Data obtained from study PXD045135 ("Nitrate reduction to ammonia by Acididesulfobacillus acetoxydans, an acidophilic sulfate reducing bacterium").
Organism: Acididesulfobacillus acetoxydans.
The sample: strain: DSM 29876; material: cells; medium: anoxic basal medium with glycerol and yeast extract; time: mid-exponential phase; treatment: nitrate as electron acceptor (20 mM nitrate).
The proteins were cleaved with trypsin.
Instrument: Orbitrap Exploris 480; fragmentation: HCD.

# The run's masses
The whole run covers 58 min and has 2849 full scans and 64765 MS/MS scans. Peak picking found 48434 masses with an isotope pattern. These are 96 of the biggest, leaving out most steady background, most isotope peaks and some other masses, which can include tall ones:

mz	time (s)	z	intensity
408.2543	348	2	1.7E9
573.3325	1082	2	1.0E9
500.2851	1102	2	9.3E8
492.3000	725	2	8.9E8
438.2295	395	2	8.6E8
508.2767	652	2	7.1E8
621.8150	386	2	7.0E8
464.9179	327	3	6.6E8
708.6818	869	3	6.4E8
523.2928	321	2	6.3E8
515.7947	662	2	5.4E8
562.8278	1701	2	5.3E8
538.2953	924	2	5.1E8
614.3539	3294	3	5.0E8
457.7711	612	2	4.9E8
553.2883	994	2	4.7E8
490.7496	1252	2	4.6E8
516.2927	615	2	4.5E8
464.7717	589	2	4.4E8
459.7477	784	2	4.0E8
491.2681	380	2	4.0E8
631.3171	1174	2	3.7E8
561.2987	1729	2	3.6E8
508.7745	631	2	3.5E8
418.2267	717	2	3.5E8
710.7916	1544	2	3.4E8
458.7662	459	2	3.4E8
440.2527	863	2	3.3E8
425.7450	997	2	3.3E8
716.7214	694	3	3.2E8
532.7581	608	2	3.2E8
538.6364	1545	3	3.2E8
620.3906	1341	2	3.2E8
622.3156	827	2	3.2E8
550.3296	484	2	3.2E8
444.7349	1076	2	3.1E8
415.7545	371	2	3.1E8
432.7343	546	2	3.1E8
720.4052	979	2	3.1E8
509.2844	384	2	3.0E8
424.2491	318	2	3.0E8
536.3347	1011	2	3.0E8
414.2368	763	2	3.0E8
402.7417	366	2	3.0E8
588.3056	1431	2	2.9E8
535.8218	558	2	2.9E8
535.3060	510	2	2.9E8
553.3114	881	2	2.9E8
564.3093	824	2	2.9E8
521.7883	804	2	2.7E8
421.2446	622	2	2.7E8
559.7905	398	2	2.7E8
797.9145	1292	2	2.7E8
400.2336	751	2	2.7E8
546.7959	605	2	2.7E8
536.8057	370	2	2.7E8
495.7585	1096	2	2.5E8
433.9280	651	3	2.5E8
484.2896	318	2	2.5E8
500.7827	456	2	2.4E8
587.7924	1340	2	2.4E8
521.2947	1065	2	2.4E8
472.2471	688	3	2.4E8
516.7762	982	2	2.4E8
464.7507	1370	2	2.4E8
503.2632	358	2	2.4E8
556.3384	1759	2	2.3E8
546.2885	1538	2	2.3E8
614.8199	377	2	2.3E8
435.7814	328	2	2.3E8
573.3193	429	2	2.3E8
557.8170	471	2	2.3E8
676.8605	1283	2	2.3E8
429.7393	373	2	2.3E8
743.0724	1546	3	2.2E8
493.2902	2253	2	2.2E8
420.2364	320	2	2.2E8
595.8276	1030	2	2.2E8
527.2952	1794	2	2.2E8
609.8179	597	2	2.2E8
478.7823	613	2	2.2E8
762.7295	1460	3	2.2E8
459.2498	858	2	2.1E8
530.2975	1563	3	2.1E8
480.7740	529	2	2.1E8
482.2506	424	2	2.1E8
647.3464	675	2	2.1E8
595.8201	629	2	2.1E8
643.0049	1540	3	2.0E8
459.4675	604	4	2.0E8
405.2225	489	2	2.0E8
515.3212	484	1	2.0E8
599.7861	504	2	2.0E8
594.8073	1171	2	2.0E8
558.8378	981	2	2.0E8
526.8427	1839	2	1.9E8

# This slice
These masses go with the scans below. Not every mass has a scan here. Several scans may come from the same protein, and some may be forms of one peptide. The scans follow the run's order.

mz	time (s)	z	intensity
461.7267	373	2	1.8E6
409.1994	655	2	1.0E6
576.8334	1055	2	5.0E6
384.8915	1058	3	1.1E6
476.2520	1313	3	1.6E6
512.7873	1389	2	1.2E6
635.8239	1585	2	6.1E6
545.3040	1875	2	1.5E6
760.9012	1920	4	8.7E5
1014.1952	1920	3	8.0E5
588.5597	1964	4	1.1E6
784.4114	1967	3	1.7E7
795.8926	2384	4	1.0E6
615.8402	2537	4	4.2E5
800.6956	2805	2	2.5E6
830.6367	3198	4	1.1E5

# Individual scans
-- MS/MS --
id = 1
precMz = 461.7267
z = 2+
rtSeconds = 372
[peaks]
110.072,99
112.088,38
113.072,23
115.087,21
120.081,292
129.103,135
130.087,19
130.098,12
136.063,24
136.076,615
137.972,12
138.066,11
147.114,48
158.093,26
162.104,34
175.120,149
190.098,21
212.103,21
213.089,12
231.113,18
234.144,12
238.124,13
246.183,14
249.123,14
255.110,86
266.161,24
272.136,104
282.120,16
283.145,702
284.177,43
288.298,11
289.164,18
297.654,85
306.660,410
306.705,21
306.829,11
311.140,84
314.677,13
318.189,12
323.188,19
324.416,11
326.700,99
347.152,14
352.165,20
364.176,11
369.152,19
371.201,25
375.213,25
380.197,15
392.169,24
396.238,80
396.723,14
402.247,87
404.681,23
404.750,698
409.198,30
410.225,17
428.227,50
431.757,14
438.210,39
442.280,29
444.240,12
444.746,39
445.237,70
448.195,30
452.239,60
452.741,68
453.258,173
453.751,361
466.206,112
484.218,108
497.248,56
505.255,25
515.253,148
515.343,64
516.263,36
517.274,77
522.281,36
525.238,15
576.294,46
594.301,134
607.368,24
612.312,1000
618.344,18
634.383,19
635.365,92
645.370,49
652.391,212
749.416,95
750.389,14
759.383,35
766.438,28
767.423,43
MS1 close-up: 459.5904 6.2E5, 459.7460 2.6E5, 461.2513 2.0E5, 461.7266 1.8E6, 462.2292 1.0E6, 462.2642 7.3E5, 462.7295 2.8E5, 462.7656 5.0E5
Peak annotations: 147.11 y1 +K; 284.18 y2 +H; 371.20 y3 +S; 428.23 y4 +G; 515.25 y5 +S; 612.31 y6 +P; 306.66 y6²⁺; 759.38 y7 +F; 380.20 y7²⁺; 311.14 b2 +YF; 129.10 y1-H2O; 130.09 y1-NH3; 266.16 y2-H2O; 497.25 y5-H2O; 594.30 y6-H2O; 297.65 y6-H2O²⁺; 283.15 a2; 282.12 int GSH; 369.15 int SGSH; 466.21 int PSGSH; 110.07 imm. H; 120.08 imm. F; 136.08 imm. Y
Putative peptide: YFPSGSHK
Certainty: 99%

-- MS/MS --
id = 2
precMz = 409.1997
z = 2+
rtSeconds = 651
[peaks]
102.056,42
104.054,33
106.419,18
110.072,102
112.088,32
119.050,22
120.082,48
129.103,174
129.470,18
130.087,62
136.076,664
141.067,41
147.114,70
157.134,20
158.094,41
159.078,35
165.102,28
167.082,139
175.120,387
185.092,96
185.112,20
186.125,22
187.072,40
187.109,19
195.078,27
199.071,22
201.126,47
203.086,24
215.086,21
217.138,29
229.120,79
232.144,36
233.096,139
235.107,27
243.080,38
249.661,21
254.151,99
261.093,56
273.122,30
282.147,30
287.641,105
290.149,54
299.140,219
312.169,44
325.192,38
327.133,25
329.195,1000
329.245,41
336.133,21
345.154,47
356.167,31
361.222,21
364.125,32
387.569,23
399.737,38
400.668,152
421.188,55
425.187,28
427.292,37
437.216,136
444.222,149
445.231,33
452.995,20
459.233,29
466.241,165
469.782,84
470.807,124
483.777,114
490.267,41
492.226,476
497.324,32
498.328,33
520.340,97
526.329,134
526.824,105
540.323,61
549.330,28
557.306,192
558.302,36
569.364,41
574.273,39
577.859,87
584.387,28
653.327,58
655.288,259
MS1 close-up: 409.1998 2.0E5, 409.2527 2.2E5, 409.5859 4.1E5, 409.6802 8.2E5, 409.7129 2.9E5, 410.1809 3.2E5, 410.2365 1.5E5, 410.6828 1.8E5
Peak annotations: 175.12 y1 +R; 232.14 y2 +G; 329.20 y3 +P; 444.22 y4 +D; 557.31 y5 +L; 261.09 b2 +EM; 158.09 y1-NH3; 312.17 y3-NH3; 243.08 b2-H2O; 356.17 b3-H2O; 102.06 a1; 233.10 a2; 104.05 imm. M; 112.09 imm. R-NH3
Putative peptide: EMLDPGR
Certainty: 99%

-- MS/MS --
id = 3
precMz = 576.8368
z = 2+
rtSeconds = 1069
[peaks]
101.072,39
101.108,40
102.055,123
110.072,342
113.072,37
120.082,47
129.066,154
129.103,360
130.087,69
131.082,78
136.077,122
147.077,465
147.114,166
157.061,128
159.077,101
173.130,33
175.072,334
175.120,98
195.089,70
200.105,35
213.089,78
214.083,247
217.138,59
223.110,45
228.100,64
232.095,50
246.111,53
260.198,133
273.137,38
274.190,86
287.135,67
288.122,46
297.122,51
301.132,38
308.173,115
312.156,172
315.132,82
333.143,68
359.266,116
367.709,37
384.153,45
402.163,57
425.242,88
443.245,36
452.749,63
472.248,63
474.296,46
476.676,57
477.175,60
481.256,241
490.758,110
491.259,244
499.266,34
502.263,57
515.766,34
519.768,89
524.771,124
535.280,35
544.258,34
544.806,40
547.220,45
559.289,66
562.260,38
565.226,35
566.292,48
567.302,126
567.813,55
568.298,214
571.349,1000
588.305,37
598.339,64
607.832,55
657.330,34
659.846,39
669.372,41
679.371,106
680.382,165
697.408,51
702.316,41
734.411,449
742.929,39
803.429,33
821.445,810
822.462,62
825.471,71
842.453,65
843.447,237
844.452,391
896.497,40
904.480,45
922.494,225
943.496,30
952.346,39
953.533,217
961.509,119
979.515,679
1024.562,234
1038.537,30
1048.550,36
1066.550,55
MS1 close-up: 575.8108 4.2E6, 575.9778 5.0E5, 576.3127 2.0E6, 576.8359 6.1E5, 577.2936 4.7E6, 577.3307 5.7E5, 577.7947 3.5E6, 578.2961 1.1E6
Peak annotations: 175.12 y1 +R; 598.34 y4 +LFY; 697.41 y5 +V; 825.47 y6 +Q; 896.50 y7 +A; 953.53 y8 +G; 1024.56 y9 +A; 680.38 y5-NH3; 961.51 b9-NH3; 481.26 b9-NH3²⁺; 101.11 a1; 101.07 imm. Q; 120.08 imm. F; 136.08 imm. Y
Putative peptide: KAGAQVLFYR
Certainty: 90%
Probable second peptide in the scan: SSGTSYPDVLK (2+), giving 147.11 y1; 175.07 b2; 232.10 b3; 260.20 y2; 333.14 b4; 359.27 y3; 474.30 y4; 571.35 y5; 734.41 y6; 821.45 y7; 922.49 y8; 979.52 y9; 1066.55 y10

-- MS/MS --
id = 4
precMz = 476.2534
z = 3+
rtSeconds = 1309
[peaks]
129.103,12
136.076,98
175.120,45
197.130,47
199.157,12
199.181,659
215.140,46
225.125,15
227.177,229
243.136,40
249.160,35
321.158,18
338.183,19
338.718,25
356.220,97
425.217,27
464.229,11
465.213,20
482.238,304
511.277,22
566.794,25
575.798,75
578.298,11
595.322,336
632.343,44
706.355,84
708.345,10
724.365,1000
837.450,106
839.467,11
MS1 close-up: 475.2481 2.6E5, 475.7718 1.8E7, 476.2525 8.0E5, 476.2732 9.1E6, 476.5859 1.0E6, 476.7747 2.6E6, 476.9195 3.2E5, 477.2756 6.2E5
Peak annotations: 175.12 y1 +R; 338.72 y5²⁺; 511.28 y8²⁺ +TED; 575.80 y9²⁺ +E; 632.34 y10²⁺ +L; 566.79 y9-H2O²⁺; 249.16 a2; 136.08 imm. Y
Putative peptide: YLETEDFVVRR
Certainty: 90%
Probable second peptide in the scan: LIEIGSYR (2+), giving 227.18 b2; 338.18 y2; 356.22 b3; 425.22 y3; 482.24 y4; 595.32 y5; 724.37 y6; 837.45 y7

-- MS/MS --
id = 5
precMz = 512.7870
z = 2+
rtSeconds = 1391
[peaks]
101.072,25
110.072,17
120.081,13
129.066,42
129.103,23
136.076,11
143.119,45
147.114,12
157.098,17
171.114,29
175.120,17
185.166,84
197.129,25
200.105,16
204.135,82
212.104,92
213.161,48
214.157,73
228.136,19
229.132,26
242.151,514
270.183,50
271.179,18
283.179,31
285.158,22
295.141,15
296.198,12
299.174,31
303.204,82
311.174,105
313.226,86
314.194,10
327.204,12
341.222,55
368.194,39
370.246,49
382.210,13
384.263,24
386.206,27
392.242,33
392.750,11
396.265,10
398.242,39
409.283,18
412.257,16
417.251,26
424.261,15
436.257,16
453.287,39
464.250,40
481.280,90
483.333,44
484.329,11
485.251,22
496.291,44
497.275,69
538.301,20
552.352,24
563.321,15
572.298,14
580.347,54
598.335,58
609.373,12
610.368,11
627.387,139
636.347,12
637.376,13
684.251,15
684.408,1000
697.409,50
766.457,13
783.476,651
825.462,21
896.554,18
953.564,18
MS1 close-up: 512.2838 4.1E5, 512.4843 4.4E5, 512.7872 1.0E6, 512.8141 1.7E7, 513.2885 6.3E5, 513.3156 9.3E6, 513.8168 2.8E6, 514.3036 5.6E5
Compared with scan 3, this peptide measures about 128.10 Da lighter. Shared peaks include scan 3's y1, y4, y5 and y6.
Peak annotations: 175.12 y1 +R; 485.25 y3 +FY; 598.34 y4 +L; 697.41 y5 +V; 825.46 y6 +Q; 129.07 b2 +AG; 200.11 b3 +A; 101.07 a2; 120.08 imm. F; 136.08 imm. Y
Putative peptide: AGAQVLFYR
Certainty: 90%
Probable second peptide in the scan: AGIVGLPNVGK (2+), giving 147.11 y1; 204.14 y2; 242.15 b3; 303.20 y3; 341.22 b4; 398.24 b5; 417.25 y4; 627.39 y6; 684.41 y7; 783.48 y8

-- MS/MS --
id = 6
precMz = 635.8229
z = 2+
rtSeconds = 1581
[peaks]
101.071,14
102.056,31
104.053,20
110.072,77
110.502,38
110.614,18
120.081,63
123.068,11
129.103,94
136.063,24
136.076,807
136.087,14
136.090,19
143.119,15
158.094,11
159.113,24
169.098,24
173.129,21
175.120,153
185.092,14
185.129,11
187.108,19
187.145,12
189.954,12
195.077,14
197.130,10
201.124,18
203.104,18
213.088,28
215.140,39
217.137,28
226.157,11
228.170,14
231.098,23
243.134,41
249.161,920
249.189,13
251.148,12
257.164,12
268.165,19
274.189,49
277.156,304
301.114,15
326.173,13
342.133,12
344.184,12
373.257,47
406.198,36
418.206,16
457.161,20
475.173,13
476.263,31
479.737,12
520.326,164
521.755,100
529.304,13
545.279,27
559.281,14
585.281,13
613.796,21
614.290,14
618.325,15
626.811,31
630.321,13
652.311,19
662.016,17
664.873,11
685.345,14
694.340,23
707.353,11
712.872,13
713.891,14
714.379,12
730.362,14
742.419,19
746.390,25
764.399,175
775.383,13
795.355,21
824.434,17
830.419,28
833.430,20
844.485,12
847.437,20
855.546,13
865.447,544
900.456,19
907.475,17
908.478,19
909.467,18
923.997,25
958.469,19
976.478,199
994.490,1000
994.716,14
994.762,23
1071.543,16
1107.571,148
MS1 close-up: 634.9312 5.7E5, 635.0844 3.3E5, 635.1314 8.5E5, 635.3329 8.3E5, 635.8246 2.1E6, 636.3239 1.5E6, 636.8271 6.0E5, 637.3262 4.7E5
Peak annotations: 175.12 y1 +R; 274.19 y2 +V; 373.26 y3 +V; 520.33 y4 +F; 764.40 y6 +ED; 865.45 y7 +T; 994.49 y8 +E; 1107.57 y9 +L; 277.16 b2 +YL; 406.20 b3 +E; 158.09 y1-NH3; 257.16 y2-NH3; 618.33 y5-NH3; 746.39 y6-H2O; 847.44 y7-H2O; 976.48 y8-H2O; 249.16 a2; 203.10 int ET-CO; 213.09 int ET-H2O; 215.14 int LE-CO; 231.10 int ET; 243.13 int LE; 326.17 int LET-H2O; 344.18 int LET; 475.17 int ETED; 102.06 imm. E; 120.08 imm. F; 136.08 imm. Y
Putative peptide: YLETEDFVVR
Certainty: 99%

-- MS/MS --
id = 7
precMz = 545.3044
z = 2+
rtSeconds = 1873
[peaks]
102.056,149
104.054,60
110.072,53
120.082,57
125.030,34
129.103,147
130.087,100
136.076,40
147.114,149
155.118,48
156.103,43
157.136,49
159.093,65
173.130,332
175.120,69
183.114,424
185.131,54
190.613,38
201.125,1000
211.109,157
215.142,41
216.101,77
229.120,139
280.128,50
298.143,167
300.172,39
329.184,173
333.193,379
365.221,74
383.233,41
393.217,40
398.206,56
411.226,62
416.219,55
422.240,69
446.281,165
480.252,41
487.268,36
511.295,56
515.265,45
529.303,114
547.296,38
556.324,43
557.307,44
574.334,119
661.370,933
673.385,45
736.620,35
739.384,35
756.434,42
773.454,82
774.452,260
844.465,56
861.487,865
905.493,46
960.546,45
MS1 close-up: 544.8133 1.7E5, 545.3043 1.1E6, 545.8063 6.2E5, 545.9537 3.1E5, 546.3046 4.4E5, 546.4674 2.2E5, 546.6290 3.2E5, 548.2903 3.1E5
Peak annotations: 147.11 y1 +K; 333.19 y2 +W; 446.28 y3 +L; 574.33 y4 +Q; 661.37 y5 +S; 774.45 y6 +L; 861.49 y7 +S; 960.55 y8 +V; 229.12 b2 +EV; 129.10 y1-H2O; 130.09 y1-NH3; 556.32 y4-H2O; 557.31 y4-NH3; 756.43 y6-H2O; 844.47 y7-NH3; 422.24 y7-H2O²⁺; 211.11 b2-H2O; 298.14 b3-H2O; 411.23 b4-H2O; 102.06 a1; 201.13 a2; 216.10 int SQ; 300.17 int LW; 329.18 int LSQ; 416.22 int SLSQ; 515.27 int SQLW; 159.09 imm. W
Putative peptide: EVSLSQLWK
Certainty: 99%

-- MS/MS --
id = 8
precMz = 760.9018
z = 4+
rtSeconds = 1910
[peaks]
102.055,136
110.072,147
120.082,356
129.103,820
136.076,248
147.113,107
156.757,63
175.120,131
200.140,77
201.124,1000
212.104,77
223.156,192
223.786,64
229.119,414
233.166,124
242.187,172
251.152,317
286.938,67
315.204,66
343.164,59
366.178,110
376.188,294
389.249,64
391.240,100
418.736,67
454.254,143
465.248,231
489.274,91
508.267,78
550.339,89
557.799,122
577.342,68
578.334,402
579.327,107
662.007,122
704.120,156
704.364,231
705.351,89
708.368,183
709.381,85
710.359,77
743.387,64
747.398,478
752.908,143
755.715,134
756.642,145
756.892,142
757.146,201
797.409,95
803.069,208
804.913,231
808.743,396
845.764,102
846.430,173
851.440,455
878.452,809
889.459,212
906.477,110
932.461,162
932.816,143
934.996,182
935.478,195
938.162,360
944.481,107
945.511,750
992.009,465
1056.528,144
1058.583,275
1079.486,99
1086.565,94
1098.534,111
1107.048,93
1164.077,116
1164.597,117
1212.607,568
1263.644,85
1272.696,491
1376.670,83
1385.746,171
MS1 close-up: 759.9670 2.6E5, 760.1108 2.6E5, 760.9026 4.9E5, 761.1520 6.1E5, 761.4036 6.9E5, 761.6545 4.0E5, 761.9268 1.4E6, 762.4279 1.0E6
Peak annotations: 175.12 y1 +R; 579.33 y4 +QLY; 708.37 y5 +E; 418.74 y6²⁺ +K; 454.25 y7²⁺ +A; 747.40 y12²⁺; 804.91 y13²⁺ +D; 878.45 y14²⁺ +F; 935.00 y15²⁺ +I; 992.01 y16²⁺ +N; 1056.53 y17²⁺ +E; 1107.05 y18²⁺ +T; 1164.08 y19²⁺ +N; 1212.61 y20²⁺ +P; 808.74 y20³⁺; 851.44 y21³⁺ +K; 938.16 y23³⁺ +FL; 229.12 b2 +DI; 376.19 b3 +F; 489.27 b4 +L; 1098.53 y18-NH3²⁺; 201.12 a2; 756.64 p-NH3⁴⁺; 200.14 int AK; 212.10 int PN; 242.19 int LK; 102.06 imm. E; 120.08 imm. F; 136.08 imm. Y; 756.89 p-NH3⁴⁺ iso1; 757.15 p-NH3⁴⁺ iso2
Putative peptide: DIFLKPNTENIFDFRGPEAKEQLYR
Certainty: 99%

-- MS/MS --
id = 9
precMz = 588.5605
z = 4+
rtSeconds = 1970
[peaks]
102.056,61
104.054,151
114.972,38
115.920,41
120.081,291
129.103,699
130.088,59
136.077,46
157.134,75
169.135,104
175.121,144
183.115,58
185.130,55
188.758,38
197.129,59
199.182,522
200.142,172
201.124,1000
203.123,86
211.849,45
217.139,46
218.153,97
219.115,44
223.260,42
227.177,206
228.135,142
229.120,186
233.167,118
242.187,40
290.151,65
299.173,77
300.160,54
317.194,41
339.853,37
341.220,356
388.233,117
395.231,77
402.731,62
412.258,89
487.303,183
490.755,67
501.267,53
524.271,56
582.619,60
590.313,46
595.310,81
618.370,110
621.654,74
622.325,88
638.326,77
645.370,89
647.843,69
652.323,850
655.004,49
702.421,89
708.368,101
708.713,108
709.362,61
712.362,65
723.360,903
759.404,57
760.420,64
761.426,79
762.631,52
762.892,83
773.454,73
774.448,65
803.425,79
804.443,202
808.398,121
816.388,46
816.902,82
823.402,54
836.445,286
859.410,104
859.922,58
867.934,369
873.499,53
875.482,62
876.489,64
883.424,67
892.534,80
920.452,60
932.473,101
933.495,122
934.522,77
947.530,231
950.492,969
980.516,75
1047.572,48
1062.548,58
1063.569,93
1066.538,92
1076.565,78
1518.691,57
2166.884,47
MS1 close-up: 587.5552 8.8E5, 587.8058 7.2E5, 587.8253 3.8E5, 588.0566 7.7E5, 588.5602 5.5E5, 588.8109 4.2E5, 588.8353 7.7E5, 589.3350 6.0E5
Compared with scan 8, the neutral mass is about 689.37 Da lighter. Shared peaks include that scan's b2. Shifted by that mass, divided by the ion's charge: that scan's y15²⁺ to 590.31 (y10²⁺ here), y20²⁺ to 867.93 (y15²⁺ here), y21³⁺ to 621.65 (y16³⁺ here), y23³⁺ to 708.37 (y18³⁺ here).
Peak annotations: 218.15 y2 +AK; 501.27 y5 +GPE; 804.44 y7 +FR; 402.73 y7²⁺; 1066.54 y9 +FD; 590.31 y10²⁺ +I; 867.93 y15²⁺; 621.65 y16³⁺ +K; 708.37 y18³⁺ +FL; 229.12 b2 +DI; 129.10 y1-H2O; 130.09 y1-NH3; 200.14 y2-H2O; 638.33 y11-H2O²⁺; 859.41 y15-NH3²⁺; 201.12 a2; 102.06 imm. E; 120.08 imm. F
Putative peptide: DIFLKPNTENIFDFRGPEAK
Certainty: 90%
Probable second peptide in the scan: LLNLAGAYWR (2+), giving 175.12 y1; 227.18 b2; 341.22 b3; 652.32 y5; 723.36 y6; 836.45 y7; 950.49 y8; 1063.57 y9

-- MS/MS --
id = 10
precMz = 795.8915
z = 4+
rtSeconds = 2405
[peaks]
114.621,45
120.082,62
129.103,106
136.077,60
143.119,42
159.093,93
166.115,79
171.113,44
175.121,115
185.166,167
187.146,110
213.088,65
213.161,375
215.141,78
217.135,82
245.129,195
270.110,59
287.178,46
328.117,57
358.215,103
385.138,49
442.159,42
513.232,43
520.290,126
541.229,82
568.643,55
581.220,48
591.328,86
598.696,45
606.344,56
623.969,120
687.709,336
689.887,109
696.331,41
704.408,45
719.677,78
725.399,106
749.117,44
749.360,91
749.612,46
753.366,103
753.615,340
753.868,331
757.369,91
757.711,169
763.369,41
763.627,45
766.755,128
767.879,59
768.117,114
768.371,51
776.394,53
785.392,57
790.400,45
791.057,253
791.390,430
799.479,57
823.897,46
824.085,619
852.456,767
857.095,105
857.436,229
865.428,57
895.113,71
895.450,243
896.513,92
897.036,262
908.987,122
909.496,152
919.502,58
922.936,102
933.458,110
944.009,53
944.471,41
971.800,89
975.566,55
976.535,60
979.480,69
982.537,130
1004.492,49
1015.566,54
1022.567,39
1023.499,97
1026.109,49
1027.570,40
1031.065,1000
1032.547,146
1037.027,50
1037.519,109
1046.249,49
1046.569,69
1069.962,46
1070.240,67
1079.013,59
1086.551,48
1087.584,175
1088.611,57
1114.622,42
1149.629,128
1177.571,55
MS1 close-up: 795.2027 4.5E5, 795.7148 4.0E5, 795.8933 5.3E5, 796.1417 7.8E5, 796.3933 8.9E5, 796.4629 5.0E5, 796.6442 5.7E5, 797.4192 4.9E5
Peak annotations: 175.12 y1 +R; 166.12 y2²⁺ +R; 287.18 y4²⁺ +LE; 623.97 y15³⁺; 1079.01 y18²⁺ +ATD; 719.68 y18³⁺; 757.37 y19³⁺ +I; 791.06 y20³⁺ +T; 824.09 y21³⁺ +V; 857.10 y22³⁺ +V; 895.11 y23³⁺ +N; 933.46 y24³⁺ +D; 971.80 y25³⁺ +D; 753.37 y26⁴⁺ +P; 171.11 b2 +LG; 1177.57 y20-NH3²⁺; 143.12 a2; 791.39 p-H2O⁴⁺; 270.11 int GPD; 328.12 int PDD; 385.14 int GPDD; 442.16 int PDDN; 541.23 int PDDNV; 120.08 imm. F; 136.08 imm. Y; 753.62 y26⁴⁺ iso1; 753.87 y26⁴⁺ iso2; 857.44 y22³⁺ iso1
Putative peptide: LGPDDNVVTIATDGFDRYPSVMEDLERR
Certainty: 90%

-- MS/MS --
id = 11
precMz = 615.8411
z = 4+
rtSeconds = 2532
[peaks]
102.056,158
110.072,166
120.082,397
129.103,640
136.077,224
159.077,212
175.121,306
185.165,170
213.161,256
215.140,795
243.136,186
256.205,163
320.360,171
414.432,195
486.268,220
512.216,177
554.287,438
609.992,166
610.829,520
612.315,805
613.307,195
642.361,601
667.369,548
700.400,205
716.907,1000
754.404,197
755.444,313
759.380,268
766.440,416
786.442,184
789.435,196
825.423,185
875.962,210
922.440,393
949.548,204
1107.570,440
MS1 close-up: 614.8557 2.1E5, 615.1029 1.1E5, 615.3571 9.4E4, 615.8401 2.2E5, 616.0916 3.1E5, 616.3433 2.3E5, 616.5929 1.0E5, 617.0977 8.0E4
Peak annotations: 612.32 y6; 759.38 y7 +F; 922.44 y8 +Y; 1107.57 y10 +GK; 554.29 y10²⁺; 610.83 y11²⁺ +L; 667.37 y12²⁺ +L; 716.91 y13²⁺ +V; 766.44 y14²⁺ +V; 243.14 b2 +EL; 129.10 y1-H2O; 102.06 a1; 215.14 a2; 159.08 int TG; 185.17 int IV-CO; 213.16 int IV; 110.07 imm. H; 120.08 imm. F; 136.08 imm. Y
Putative peptide: ELTGTEANIVVLLGKYFPSGSHK
Certainty: 90%

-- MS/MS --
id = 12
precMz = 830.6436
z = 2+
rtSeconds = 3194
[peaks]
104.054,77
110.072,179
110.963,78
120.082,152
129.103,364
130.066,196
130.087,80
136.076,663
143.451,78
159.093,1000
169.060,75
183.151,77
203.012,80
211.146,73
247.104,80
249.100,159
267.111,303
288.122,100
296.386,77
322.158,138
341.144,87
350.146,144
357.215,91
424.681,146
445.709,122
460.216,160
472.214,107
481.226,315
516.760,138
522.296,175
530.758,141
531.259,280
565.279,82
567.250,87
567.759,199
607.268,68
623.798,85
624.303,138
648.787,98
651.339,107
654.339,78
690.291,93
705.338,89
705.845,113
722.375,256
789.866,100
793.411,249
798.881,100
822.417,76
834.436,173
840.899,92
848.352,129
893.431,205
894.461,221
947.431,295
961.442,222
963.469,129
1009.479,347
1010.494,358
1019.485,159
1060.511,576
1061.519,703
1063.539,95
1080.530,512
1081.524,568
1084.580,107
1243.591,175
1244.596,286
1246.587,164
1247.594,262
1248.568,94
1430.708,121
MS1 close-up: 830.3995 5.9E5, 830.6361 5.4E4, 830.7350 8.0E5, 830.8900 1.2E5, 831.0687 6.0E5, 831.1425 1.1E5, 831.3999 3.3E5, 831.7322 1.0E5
Peak annotations: -
Putative peptide: unassigned
Some peaks fit a peptide that may have been co-isolated: IPENPHDSAVWYADTAAEFEVK (3+), giving 211.15 b2; 522.30 y4; 651.34 y5; 722.38 y6; 793.41 y7; 894.46 y8; 961.44 b9; 1009.48 y9; 1060.51 b10; 1243.59 y11; 1246.59 b11

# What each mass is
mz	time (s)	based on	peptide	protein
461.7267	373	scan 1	YFPSGSHK	Cysteine synthase (A0A8S0X182)
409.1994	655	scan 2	EMLDPGR	Cysteine synthase (A0A8S0X182)
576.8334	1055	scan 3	KAGAQVLFYR	XdhC and CoxI family (A0A8S0WHX5)
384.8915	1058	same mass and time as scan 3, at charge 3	KAGAQVLFYR	XdhC and CoxI family (A0A8S0WHX5)
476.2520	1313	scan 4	YLETEDFVVRR	Cysteine synthase (A0A8S0X182)
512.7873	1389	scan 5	AGAQVLFYR	XdhC and CoxI family (A0A8S0WHX5)
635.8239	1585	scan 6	YLETEDFVVR	Cysteine synthase (A0A8S0X182)
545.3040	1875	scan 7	EVSLSQLWK	trpC
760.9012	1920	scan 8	DIFLKPNTENIFDFRGPEAKEQLYR	Cysteine synthase (A0A8S0X182)
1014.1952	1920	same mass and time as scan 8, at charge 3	DIFLKPNTENIFDFRGPEAKEQLYR	Cysteine synthase (A0A8S0X182)
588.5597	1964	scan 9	DIFLKPNTENIFDFRGPEAK	Cysteine synthase (A0A8S0X182)
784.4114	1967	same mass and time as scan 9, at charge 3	DIFLKPNTENIFDFRGPEAK	Cysteine synthase (A0A8S0X182)
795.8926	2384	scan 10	LGPDDNVVTIATDGFDRYPSVMEDLERR	Cysteine synthase (A0A8S0X182)
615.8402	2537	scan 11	ELTGTEANIVVLLGKYFPSGSHK	Cysteine synthase (A0A8S0X182)
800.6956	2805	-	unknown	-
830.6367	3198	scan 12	unknown	-

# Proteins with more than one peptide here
- Scans 1, 2, 4, 6, 8, 9, 10 and 11: 8 peptides of Cysteine synthase (DEACI_0293, A0A8S0X182). These scans cover residues 12-18, 60-82, 341-379 and 383-407 of its 450 residues.
- Scans 3 and 5: 2 peptides of XdhC and CoxI family (DEACI_0284, A0A8S0WHX5). These scans cover residues 33-42 of its 110 residues.